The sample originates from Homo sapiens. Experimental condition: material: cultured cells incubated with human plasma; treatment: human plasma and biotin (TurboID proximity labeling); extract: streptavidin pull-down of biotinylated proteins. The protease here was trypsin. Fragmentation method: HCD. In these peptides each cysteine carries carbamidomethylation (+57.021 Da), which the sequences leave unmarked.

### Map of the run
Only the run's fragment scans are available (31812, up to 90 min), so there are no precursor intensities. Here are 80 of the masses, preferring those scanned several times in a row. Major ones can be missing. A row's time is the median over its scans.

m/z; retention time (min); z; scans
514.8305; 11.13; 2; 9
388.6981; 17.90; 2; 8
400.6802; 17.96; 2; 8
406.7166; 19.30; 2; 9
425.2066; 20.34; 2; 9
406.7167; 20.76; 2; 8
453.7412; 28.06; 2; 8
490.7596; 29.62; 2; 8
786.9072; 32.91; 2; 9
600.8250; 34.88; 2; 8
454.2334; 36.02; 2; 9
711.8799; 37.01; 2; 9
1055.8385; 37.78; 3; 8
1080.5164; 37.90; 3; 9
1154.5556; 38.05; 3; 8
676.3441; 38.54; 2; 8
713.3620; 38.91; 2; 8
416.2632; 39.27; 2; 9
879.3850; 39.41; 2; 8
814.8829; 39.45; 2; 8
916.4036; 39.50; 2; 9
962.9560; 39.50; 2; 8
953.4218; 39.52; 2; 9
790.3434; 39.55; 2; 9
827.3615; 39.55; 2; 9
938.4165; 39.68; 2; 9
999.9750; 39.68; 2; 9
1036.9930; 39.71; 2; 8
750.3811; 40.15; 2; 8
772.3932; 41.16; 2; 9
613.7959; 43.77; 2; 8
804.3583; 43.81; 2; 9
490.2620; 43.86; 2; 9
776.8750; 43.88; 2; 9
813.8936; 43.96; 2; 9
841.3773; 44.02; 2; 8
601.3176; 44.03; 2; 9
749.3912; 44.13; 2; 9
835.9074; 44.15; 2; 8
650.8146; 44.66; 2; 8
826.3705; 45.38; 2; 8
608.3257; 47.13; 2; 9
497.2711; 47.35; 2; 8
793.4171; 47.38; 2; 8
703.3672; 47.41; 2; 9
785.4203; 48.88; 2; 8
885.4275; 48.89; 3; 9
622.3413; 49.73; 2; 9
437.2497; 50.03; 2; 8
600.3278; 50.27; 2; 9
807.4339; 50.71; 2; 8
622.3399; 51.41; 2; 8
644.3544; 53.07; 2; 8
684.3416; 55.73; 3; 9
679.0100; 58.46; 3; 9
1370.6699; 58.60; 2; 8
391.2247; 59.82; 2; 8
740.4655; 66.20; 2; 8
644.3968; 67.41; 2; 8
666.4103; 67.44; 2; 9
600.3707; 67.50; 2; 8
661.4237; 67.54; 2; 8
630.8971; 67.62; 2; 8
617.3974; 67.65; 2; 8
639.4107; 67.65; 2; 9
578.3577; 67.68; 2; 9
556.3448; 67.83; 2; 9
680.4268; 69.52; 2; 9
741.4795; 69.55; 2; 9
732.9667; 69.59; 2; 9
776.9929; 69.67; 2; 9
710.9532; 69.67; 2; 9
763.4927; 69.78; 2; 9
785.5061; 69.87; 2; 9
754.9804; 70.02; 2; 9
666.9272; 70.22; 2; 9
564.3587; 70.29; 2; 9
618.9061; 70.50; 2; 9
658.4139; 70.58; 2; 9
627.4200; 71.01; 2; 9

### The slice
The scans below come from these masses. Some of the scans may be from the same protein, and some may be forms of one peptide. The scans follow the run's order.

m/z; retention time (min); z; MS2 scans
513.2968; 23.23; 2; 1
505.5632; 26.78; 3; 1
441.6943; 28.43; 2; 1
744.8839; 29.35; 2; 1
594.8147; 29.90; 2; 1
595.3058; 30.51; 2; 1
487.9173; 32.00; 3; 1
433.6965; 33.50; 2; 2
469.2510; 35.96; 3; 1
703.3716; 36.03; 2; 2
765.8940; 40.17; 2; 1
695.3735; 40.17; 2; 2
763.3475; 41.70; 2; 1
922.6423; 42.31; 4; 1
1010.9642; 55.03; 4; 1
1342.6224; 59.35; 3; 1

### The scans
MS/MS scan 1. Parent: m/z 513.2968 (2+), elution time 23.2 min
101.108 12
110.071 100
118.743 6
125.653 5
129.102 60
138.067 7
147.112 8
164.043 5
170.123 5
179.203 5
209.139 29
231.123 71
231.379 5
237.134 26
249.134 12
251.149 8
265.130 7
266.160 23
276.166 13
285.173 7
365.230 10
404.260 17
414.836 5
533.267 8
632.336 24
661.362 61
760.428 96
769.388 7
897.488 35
Leading candidate: KHVQETRK - 0.99
From: Transport and Golgi organization protein 1 homolog (MIA3, Q5JRA6)
Assigned peaks:
- a1, 101.108
- immonium H, 110.071
- y1-H2O, 129.102
- y1, 147.112
- int(HV-CO), 209.139
- int(HV), 237.134
- b2-NH3, 249.134
- b2, 266.160
- b3, 365.230
- y3, 404.260
- y5, 661.362
- y6, 760.428
- y7, 897.488

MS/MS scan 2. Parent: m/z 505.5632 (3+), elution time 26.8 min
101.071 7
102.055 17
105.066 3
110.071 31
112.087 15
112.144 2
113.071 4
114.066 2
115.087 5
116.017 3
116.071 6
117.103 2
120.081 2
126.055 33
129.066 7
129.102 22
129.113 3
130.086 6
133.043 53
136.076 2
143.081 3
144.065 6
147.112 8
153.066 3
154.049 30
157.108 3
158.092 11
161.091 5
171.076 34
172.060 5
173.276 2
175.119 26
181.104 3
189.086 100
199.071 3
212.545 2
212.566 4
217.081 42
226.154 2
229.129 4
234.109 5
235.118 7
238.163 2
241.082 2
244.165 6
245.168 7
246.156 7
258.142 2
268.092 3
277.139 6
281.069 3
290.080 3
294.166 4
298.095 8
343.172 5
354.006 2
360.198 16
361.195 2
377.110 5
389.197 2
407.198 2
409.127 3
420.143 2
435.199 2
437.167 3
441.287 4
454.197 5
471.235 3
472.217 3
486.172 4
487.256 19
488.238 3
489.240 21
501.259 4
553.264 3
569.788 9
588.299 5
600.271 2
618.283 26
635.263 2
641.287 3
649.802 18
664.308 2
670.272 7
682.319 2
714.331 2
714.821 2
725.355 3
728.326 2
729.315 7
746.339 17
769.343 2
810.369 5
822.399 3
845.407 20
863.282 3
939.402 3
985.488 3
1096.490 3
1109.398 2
Leading candidate: SECHRVQEENAR - 0.99
From: Transport and Golgi organization protein 1 homolog (MIA3, Q5JRA6)
Assigned peaks:
- immonium Q, 101.071
- immonium E, 102.055
- immonium H, 110.071
- immonium R-NH3, 112.087
- immonium R, 129.113
- immonium C(cam), 133.043
- y1-H2O, 157.108
- y1-NH3, 158.092
- y1, 175.119
- a2, 189.086
- b2-H2O, 199.071
- b2, 217.081
- y2-NH3, 229.129
- y2, 246.156
- int(EC), 290.080
- int(HR), 294.166
- int(CH), 298.095
- y3-NH3, 343.172
- y3, 360.198
- b3, 377.110
- int(CHR), 454.197
- y4-H2O, 471.235
- y4-NH3, 472.217
- y4, 489.240
- y8++, 501.259
- int(CHRV), 553.264
- y9++, 569.788
- y5-H2O, 600.271
- y5, 618.283
- b10++, 635.263
- y10-NH3++, 641.287
- y10++, 649.802
- b5, 670.272
- y11++, 714.331
- y6-H2O, 728.326
- y6-NH3, 729.315
- y6, 746.339
- b6, 769.343
- y7, 845.407

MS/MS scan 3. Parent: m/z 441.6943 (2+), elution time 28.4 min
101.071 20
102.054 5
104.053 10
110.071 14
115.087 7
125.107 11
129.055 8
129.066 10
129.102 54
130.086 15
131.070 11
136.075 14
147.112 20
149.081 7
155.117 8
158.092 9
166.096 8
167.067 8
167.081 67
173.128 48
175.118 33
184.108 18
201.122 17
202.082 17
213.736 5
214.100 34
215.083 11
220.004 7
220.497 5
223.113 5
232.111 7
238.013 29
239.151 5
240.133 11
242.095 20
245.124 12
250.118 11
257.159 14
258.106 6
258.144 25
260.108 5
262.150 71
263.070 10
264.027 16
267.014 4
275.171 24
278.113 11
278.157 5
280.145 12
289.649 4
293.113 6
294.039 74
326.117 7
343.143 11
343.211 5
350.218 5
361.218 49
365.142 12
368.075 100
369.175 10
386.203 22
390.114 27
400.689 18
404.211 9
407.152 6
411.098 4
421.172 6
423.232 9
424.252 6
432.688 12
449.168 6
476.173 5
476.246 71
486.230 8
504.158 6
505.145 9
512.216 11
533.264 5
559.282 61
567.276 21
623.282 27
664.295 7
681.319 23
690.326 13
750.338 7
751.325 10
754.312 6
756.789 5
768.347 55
Leading candidate: QMM(ox)DVSR - 0.99
From: Transport and Golgi organization protein 1 homolog (MIA3, Q5JRA6)
Assigned peaks:
- a1, 101.071
- immonium M, 104.053
- y1-NH3, 158.092
- y1, 175.118
- a2, 232.111
- b2-H2O, 242.095
- y2-NH3, 245.124
- b2, 260.108
- y2, 262.150
- b3-CH4SO, 343.143
- y3-H2O, 343.211
- y3, 361.218
- b3-NH3, 390.114
- prec-H2O++, 432.688
- int(M(ox)DVS), 449.168
- y4, 476.246
- b4-H2O, 504.158
- b4-NH3, 505.145
- y5-CH4SO, 559.282
- y5, 623.282
- y6-CH4SO, 690.326
- y6, 754.312
Probable second peptide in the scan: LSNYEQK [z=2] - y1 147.112, b2 201.122, y2 275.171, y3 404.211, y4 567.276, y5 681.319, y6 768.347

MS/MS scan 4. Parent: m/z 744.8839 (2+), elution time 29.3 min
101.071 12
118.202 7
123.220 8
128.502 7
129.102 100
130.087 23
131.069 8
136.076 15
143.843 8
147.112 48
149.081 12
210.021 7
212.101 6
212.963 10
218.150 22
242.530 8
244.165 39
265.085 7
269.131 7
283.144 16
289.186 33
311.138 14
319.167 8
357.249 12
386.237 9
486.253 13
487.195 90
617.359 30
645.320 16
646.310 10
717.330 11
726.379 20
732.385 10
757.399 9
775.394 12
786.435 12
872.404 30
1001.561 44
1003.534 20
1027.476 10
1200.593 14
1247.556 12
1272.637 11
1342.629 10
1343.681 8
Leading candidate: KLEDDRN(deam)SLQAAK - 0.80 / KLEDDR(cit)NSLQAAK - 0.10
From: Transport and Golgi organization protein 1 homolog (MIA3, Q5JRA6)
Assigned peaks (first sequence):
- immonium Q, 101.071
- y1-H2O, 129.102
- y1-NH3, 130.087
- y1, 147.112
- y2, 218.150
- y3, 289.186
- b4, 486.253
- y6, 617.359
- y7, 732.385
- b7, 872.404
- b10, 1200.593

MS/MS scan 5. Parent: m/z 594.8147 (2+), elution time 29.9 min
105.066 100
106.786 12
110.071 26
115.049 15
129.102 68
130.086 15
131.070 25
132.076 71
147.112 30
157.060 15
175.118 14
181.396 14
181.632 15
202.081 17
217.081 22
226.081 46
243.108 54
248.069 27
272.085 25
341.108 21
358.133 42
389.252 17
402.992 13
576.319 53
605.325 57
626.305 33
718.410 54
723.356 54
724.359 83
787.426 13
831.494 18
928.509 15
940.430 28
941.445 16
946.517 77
Leading candidate: NQDLISENKK - 0.99
From: Transport and Golgi organization protein 1 homolog (MIA3, Q5JRA6)
Assigned peaks:
- y1-H2O, 129.102
- y1-NH3, 130.086
- y1, 147.112
- b2-NH3, 226.081
- b2, 243.108
- b3-NH3, 341.108
- b3, 358.133
- y3, 389.252
- y5, 605.325
- y6, 718.410
- y7, 831.494
- y8-H2O, 928.509
- y8, 946.517

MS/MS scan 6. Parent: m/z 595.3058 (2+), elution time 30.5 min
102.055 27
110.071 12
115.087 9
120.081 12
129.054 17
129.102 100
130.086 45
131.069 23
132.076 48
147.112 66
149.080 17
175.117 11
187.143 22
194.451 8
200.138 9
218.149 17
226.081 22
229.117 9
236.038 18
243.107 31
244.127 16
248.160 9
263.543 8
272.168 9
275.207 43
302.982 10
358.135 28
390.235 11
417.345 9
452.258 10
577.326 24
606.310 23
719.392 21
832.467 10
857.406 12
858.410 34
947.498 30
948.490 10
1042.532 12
Compared with scan 5, this peptide measures about 0.98 Da heavier. The peaks in common include scan 5's b2, b3 and y1. Moved by the same mass: that scan's y3 to 390.235, y5 to 606.310, y6 to 719.392, y7 to 832.467, y8 to 947.498.
Leading candidate: NQDLISEN(deam)KK - 0.99
From: Transport and Golgi organization protein 1 homolog (MIA3, Q5JRA6)
Assigned peaks:
- immonium E, 102.055
- y1-H2O, 129.102
- y1-NH3, 130.086
- y1, 147.112
- b2-NH3, 226.081
- b2, 243.107
- y2, 275.207
- b3, 358.135
- y3, 390.235
- y5, 606.310
- y6, 719.392
- y7, 832.467
- y8, 947.498

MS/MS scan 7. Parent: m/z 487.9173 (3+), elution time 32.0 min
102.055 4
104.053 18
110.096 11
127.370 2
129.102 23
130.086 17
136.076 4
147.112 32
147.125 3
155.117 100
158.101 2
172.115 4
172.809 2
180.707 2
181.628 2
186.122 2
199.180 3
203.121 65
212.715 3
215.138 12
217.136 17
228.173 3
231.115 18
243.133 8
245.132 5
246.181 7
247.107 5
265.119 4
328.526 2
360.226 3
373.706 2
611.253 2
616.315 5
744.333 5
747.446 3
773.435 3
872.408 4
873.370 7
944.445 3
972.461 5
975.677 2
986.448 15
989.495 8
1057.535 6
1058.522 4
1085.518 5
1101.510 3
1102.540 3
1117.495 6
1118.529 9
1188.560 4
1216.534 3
Leading candidate: VMLESEREQNVK - 0.99
From: Transport and Golgi organization protein 1 homolog (MIA3, Q5JRA6)
Assigned peaks:
- immonium E, 102.055
- immonium M, 104.053
- y1-H2O, 129.102
- y1-NH3, 130.086
- y1, 147.112
- a2, 203.121
- b2, 231.115
- y2, 246.181
- y3, 360.226
- y10++, 616.315
- y6, 773.435
- y8-NH3, 972.461
- y8, 989.495
- y9-NH3, 1101.510
- b9, 1102.540
- y9, 1118.529

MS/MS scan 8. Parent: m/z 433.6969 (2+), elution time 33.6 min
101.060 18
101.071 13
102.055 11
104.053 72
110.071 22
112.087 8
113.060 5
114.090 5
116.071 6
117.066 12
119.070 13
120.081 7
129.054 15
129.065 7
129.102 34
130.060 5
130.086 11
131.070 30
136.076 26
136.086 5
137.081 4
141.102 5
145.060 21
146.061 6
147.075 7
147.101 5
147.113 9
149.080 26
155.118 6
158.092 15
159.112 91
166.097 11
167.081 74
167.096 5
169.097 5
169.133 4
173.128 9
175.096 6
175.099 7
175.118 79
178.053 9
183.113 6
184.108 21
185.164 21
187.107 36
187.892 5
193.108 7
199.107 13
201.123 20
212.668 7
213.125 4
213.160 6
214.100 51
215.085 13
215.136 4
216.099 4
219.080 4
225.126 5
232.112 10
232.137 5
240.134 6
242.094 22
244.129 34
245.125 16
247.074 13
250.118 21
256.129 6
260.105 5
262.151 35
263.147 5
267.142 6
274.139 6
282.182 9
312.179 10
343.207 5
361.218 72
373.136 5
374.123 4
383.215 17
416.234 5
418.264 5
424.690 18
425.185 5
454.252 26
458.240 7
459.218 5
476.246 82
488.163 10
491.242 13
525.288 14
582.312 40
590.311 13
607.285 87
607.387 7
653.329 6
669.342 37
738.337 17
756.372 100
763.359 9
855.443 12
Relative to scan 3, this peptide measures about 15.99 Da lighter. Recurring here: scan 3's b2, y1, y2, y3 and y4. Moved by the same mass: that scan's y5 to 607.285.
Leading candidate: QMMDVSR - 0.99
From: Transport and Golgi organization protein 1 homolog (MIA3, Q5JRA6)
Assigned peaks:
- a1, 101.071
- immonium M, 104.053
- immonium R-NH3, 112.087
- y1-NH3, 158.092
- y1, 175.118
- a2, 232.112
- b2-H2O, 242.094
- y2-NH3, 245.125
- b2, 260.105
- y2, 262.151
- y3-H2O, 343.207
- y3, 361.218
- b3-H2O, 373.136
- b3-NH3, 374.123
- prec-H2O++, 424.690
- prec-NH3++, 425.185
- y4-H2O, 458.240
- y4-NH3, 459.218
- y4, 476.246
- b4-H2O, 488.163
- y5, 607.285

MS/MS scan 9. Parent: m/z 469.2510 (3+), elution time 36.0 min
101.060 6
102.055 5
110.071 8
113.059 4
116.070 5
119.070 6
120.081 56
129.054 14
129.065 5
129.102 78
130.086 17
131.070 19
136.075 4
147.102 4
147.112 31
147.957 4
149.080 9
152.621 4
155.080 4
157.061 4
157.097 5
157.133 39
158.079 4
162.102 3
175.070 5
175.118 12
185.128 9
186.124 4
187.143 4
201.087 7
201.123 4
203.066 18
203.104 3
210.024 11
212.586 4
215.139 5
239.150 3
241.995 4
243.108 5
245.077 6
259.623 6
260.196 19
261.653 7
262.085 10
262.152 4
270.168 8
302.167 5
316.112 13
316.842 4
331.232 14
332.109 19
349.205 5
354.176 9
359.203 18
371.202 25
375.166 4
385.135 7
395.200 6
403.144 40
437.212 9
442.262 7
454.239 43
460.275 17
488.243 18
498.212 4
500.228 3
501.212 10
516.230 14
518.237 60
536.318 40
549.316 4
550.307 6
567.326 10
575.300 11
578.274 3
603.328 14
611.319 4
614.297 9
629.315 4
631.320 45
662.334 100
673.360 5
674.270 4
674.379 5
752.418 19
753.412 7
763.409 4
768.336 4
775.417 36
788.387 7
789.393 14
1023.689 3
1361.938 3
Leading candidate: KQNM(ox)ILSDEAIK - 0.99
From: Transport and Golgi organization protein 1 homolog (MIA3, Q5JRA6)
Assigned peaks:
- immonium E, 102.055
- b2-H2O++, 120.081
- y1-H2O, 129.102
- y1-NH3, 130.086
- y1, 147.112
- b2-H2O, 239.150
- b4++, 259.623
- y2, 260.196
- int(DEA), 316.112
- y3, 331.232
- int(SDE), 332.109
- b3-NH3, 354.176
- b3, 371.202
- int(NM(ox)I), 375.166
- int(SDEA), 403.144
- y4-H2O, 442.262
- b4-CH4SO, 454.239
- y4, 460.275
- b4-H2O, 500.228
- b4-NH3, 501.212
- b4, 518.237
- b5-CH4SO, 567.326
- y5, 575.300
- a5, 603.328
- b5-NH3, 614.297
- b5, 631.320
- y6, 662.334
- y7, 775.417

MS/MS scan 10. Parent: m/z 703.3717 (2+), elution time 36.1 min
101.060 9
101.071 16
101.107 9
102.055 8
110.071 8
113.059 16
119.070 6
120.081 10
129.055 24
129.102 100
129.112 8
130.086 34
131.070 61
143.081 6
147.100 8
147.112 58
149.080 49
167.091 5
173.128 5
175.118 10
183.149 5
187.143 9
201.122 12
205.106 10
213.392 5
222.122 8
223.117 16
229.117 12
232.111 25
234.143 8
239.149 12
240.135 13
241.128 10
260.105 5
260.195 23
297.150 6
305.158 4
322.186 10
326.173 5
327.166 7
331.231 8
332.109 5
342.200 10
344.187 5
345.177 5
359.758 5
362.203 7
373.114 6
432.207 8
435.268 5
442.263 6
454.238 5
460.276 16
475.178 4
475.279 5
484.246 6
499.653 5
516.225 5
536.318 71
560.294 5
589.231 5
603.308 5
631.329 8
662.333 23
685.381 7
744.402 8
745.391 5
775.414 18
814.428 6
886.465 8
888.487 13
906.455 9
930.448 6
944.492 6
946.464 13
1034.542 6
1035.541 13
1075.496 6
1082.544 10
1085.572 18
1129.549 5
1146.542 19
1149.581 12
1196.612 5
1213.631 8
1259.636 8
The same neutral mass as scan 9, at another charge and at about the same time. Shared peaks include that scan's b5, y1, y2, y3, y4, y6 and y7.
Leading candidate: KQNM(ox)ILSDEAIK - 0.99
From: Transport and Golgi organization protein 1 homolog (MIA3, Q5JRA6)
Assigned peaks:
- immonium Q, 101.071
- a1, 101.107
- immonium E, 102.055
- y1-H2O, 129.102
- y1-NH3, 130.086
- y1, 147.112
- b2-H2O, 239.149
- b2-NH3, 240.135
- y2, 260.195
- y3, 331.231
- int(SDE), 332.109
- y4-H2O, 442.263
- b4-CH4SO, 454.238
- y4, 460.276
- b5, 631.329
- y6, 662.333
- b6, 744.402
- y7, 775.414
- b7-NH3, 814.428
- y8, 888.487
- b8, 946.464
- y9, 1035.541
- b9, 1075.496
- b10-CH4SO, 1082.544
- b10, 1146.542
- y10, 1149.581
- y11-CH4SO, 1213.631
- b11, 1259.636

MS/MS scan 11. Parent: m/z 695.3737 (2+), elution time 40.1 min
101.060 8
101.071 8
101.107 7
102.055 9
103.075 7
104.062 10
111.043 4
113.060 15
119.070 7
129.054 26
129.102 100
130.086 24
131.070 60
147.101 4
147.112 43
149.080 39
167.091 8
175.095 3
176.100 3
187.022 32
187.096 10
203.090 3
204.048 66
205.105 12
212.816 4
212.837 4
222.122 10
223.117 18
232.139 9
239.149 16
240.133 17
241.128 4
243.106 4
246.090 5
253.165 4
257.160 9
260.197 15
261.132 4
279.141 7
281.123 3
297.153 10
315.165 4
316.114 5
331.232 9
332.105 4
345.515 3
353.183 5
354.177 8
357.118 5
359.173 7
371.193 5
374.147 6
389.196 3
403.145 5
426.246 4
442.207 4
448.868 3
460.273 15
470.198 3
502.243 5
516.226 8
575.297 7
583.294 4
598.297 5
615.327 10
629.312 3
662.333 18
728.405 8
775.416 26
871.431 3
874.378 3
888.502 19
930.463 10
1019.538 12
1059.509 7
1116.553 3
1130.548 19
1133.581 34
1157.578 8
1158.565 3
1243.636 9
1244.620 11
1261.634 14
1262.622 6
Compared with scan 10, the neutral mass is about 16.00 Da lighter. Recurring here: that scan's y1, y2, y3, y4, y6, y7 and y8. Moved by the same mass: scan 10's b5 to 615.327, b6 to 728.405, b8 to 930.463, b9 to 1059.509, b10 to 1130.548.
Leading candidate: KQNMILSDEAIK - 0.99
From: Transport and Golgi organization protein 1 homolog (MIA3, Q5JRA6)
Assigned peaks:
- immonium Q, 101.071
- a1, 101.107
- immonium E, 102.055
- y1-H2O, 129.102
- y1-NH3, 130.086
- y1, 147.112
- b2-H2O, 239.149
- b2-NH3, 240.133
- b2, 257.160
- y2, 260.197
- int(DEA), 316.114
- y3, 331.232
- int(SDE), 332.105
- b3-NH3, 354.177
- int(NMI), 359.173
- int(QNM), 374.147
- int(SDEA), 403.145
- y4, 460.273
- b4, 502.243
- y5, 575.297
- b5-NH3, 598.297
- b5, 615.327
- y6, 662.333
- b6, 728.405
- y7, 775.416
- y8, 888.502
- b8, 930.463
- y9, 1019.538
- b9, 1059.509
- y10-NH3, 1116.553
- b10, 1130.548
- y10, 1133.581
- b11, 1243.636
- y11-NH3, 1244.620
- y11, 1261.634

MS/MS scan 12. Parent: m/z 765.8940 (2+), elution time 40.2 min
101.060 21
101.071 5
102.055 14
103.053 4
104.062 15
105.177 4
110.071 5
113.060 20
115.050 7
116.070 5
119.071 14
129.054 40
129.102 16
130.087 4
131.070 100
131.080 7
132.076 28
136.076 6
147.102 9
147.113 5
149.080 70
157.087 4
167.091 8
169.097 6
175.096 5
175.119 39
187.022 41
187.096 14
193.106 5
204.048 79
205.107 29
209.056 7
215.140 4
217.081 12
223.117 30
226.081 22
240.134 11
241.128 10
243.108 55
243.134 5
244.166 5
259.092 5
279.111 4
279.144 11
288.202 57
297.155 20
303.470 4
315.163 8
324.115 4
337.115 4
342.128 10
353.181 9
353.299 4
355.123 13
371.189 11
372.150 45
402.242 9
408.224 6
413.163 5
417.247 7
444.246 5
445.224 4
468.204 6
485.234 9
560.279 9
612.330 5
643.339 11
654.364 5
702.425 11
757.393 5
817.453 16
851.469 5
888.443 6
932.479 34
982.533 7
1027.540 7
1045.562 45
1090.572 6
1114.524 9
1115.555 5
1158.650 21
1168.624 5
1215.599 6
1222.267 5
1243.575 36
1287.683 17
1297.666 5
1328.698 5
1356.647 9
Leading candidate: NQEILDDTAKNLR picked at isotope +1 - 0.90
From: Transport and Golgi organization protein 1 homolog (MIA3, Q5JRA6)
Assigned peaks:
- immonium Q, 101.071
- immonium E, 102.055
- y1, 175.119
- b2-NH3, 226.081
- b2, 243.108
- y2, 288.202
- int(QEI-H2O), 353.181
- b3-NH3, 355.123
- int(QEI), 371.189
- b3, 372.150
- y3, 402.242
- b4-NH3, 468.204
- b4, 485.234
- y6, 702.425
- y7, 817.453
- y8, 932.479
- y9-H2O, 1027.540
- y9, 1045.562
- y10, 1158.650
- y11, 1287.683

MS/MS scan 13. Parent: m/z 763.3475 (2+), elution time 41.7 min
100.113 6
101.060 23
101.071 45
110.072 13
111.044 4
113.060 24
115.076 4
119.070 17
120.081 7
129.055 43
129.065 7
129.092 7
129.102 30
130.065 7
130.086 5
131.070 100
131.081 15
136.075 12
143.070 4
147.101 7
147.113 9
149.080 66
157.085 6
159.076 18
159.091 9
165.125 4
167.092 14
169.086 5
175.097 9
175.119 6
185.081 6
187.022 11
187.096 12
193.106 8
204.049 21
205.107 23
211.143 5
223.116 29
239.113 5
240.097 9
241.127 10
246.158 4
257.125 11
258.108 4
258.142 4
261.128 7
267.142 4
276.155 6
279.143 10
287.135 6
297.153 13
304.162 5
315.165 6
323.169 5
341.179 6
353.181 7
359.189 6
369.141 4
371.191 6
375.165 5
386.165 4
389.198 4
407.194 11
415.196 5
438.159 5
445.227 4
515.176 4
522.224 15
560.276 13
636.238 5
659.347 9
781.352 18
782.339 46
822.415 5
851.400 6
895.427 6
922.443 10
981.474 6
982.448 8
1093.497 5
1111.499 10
Leading candidate: SAQQESLPYN(deam)MEK - 0.99
From: Transport and Golgi organization protein 1 homolog (MIA3, Q5JRA6)
Assigned peaks:
- immonium Q, 101.071
- y1-H2O, 129.102
- y1-NH3, 130.086
- a2, 131.081
- immonium Y, 136.075
- y1, 147.113
- b2, 159.076
- y2-H2O, 258.142
- y2, 276.155
- b3, 287.135
- y3, 407.194
- b4, 415.196
- y4, 522.224
- y6, 782.339
- y7, 895.427
- y8, 982.448
- y9-H2O, 1093.497
- y9, 1111.499

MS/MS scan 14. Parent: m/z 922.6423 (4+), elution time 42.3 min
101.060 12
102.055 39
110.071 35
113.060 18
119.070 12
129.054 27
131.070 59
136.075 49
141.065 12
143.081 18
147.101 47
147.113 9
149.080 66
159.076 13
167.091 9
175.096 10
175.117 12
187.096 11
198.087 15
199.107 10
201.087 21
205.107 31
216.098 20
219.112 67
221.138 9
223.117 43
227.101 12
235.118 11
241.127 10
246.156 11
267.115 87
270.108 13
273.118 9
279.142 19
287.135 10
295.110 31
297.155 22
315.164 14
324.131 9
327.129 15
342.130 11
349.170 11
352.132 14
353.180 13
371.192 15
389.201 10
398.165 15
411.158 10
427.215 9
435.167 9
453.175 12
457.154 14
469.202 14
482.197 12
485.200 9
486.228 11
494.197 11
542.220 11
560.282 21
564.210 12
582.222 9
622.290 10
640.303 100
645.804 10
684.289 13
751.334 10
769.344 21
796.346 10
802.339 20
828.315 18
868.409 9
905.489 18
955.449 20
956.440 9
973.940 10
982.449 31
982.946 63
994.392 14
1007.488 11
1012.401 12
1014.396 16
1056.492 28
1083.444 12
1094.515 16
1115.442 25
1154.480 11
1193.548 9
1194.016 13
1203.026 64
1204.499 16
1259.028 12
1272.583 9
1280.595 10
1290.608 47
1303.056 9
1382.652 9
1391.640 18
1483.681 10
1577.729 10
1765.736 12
Leading candidate: YMGTESQGSAAAEPEDDSFHWTPHTSVEPGHSDK - 0.99
From: Transport and Golgi organization protein 1 homolog (MIA3, Q5JRA6)
Assigned peaks:
- immonium E, 102.055
- immonium H, 110.071
- immonium Y, 136.075
- y1, 147.113
- int(GSA-H2O), 198.087
- int(GSA), 216.098
- a2, 267.115
- int(SQG), 273.118
- int(GSAA), 287.135
- b2, 295.110
- a3, 324.131
- int(PED), 342.130
- y3, 349.170
- b3, 352.132
- b4-H2O, 435.167
- b4, 453.175
- int(PEDD), 457.154
- y4-NH3, 469.202
- y4, 486.228
- int(PGHSD), 494.197
- b5-H2O, 564.210
- b5, 582.222
- y6-H2O, 622.290
- y6, 640.303
- y12++, 645.804
- y7-H2O, 751.334
- y7, 769.344
- y21+++, 802.339
- y8, 868.409
- y9, 955.449
- b10-H2O, 994.392
- b10, 1012.401
- y10, 1056.492
- b11, 1083.444
- b12, 1154.480
- y11, 1193.548
- y21-H2O++, 1194.016
- y21++, 1203.026
- y22-NH3++, 1259.028
- y12-H2O, 1272.583
- y12, 1290.608
- y23++, 1303.056
- y13, 1391.640
- y14, 1577.729

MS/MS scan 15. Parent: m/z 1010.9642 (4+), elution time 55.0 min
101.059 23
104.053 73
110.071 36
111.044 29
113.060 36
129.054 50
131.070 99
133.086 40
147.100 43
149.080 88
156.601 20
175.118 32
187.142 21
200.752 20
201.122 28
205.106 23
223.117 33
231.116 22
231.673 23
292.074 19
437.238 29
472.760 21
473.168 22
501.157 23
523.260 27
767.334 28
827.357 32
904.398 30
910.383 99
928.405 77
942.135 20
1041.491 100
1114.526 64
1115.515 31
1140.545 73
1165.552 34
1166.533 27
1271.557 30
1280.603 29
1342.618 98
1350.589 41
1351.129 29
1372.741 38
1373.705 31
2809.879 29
Leading candidate: HSTAEETATLVMAPPLEEGLGGAMEEM(ox)QPLHEDNFSR - 0.50 / HSTAEETATLVMAPPLEEGLGGAM(ox)EEMQPLHEDNFSR - 0.40
From: Transport and Golgi organization protein 1 homolog (MIA3, Q5JRA6)
Assigned peaks (first sequence):
- immonium M, 104.053
- immonium H, 110.071
- y1, 175.118
- int(VM), 231.116
- int(PPLE), 437.238
- y4, 523.260
- y6, 767.334
- b8, 827.357
- y7, 904.398
- b9-H2O, 910.383
- b9, 928.405
- b10, 1041.491
- y9, 1114.526
- b11, 1140.545
- b13, 1342.618

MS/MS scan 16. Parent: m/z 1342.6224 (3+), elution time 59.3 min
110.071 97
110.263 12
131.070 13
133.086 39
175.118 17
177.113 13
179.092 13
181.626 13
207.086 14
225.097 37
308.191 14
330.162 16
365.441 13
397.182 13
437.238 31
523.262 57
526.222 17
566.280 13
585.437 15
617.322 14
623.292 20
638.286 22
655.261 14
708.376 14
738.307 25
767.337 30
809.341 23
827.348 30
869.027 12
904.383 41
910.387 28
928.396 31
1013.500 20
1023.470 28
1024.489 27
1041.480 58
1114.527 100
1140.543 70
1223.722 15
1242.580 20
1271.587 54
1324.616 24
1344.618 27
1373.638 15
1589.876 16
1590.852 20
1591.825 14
Leading candidate: HSTAEETATLVMAPPLEEGLGGAMEEMQPLHEDNFSR picked at isotope +1 - 0.90
From: Transport and Golgi organization protein 1 homolog (MIA3, Q5JRA6)
Assigned peaks:
- immonium H, 110.071
- y1, 175.118
- b2-H2O, 207.086
- b2, 225.097
- b4, 397.182
- int(PPLE), 437.238
- y4, 523.262
- b5, 526.222
- int(PPLEE), 566.280
- y5, 638.286
- b6, 655.261
- b7-H2O, 738.307
- y6, 767.337
- b8-H2O, 809.341
- b8, 827.348
- y7, 904.383
- b9-H2O, 910.387
- b9, 928.396
- b10-H2O, 1023.470
- b10, 1041.480
- y9, 1114.527
- b11, 1140.543
- y10, 1242.580
- b12, 1271.587
- b13-H2O, 1324.616
- y11, 1373.638

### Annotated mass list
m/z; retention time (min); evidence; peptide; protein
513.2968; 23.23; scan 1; KHVQETRK; MIA3
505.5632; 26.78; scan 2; SECHRVQEENAR; MIA3
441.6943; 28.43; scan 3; QMM(ox)DVSR; MIA3
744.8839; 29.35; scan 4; KLEDDRN(deam)SLQAAK (site uncertain); MIA3
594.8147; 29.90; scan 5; NQDLISENKK; MIA3
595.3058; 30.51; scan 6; NQDLISEN(deam)KK; MIA3
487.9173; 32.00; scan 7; VMLESEREQNVK; MIA3
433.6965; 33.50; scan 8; QMMDVSR; MIA3
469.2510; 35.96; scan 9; KQNM(ox)ILSDEAIK; MIA3
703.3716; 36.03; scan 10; KQNM(ox)ILSDEAIK; MIA3
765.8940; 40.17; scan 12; NQEILDDTAKNLR picked at isotope +1; MIA3
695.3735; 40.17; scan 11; KQNMILSDEAIK; MIA3
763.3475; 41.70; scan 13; SAQQESLPYN(deam)MEK; MIA3
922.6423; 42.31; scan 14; YMGTESQGSAAAEPEDDSFHWTPHTSVEPGHSDK; MIA3
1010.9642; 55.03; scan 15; HSTAEETATLVMAPPLEEGLGGAMEEM(ox)QPLHEDNFSR (site uncertain); MIA3
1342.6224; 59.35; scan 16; HSTAEETATLVMAPPLEEGLGGAMEEMQPLHEDNFSR picked at isotope +1; MIA3

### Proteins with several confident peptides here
- Scans 1, 2, 3, 4, 5, 6, 7, 8, 9, 10, 11, 12, 13, 14, 15 and 16: 11 peptides of Transport and Golgi organization protein 1 homolog (MIA3, Q5JRA6). These scans cover residues 886-919, 961-973, 1032-1068, 1246-1264, 1275-1309, 1344-1355, 1453-1459 and 1494-1506 of its 1907 residues.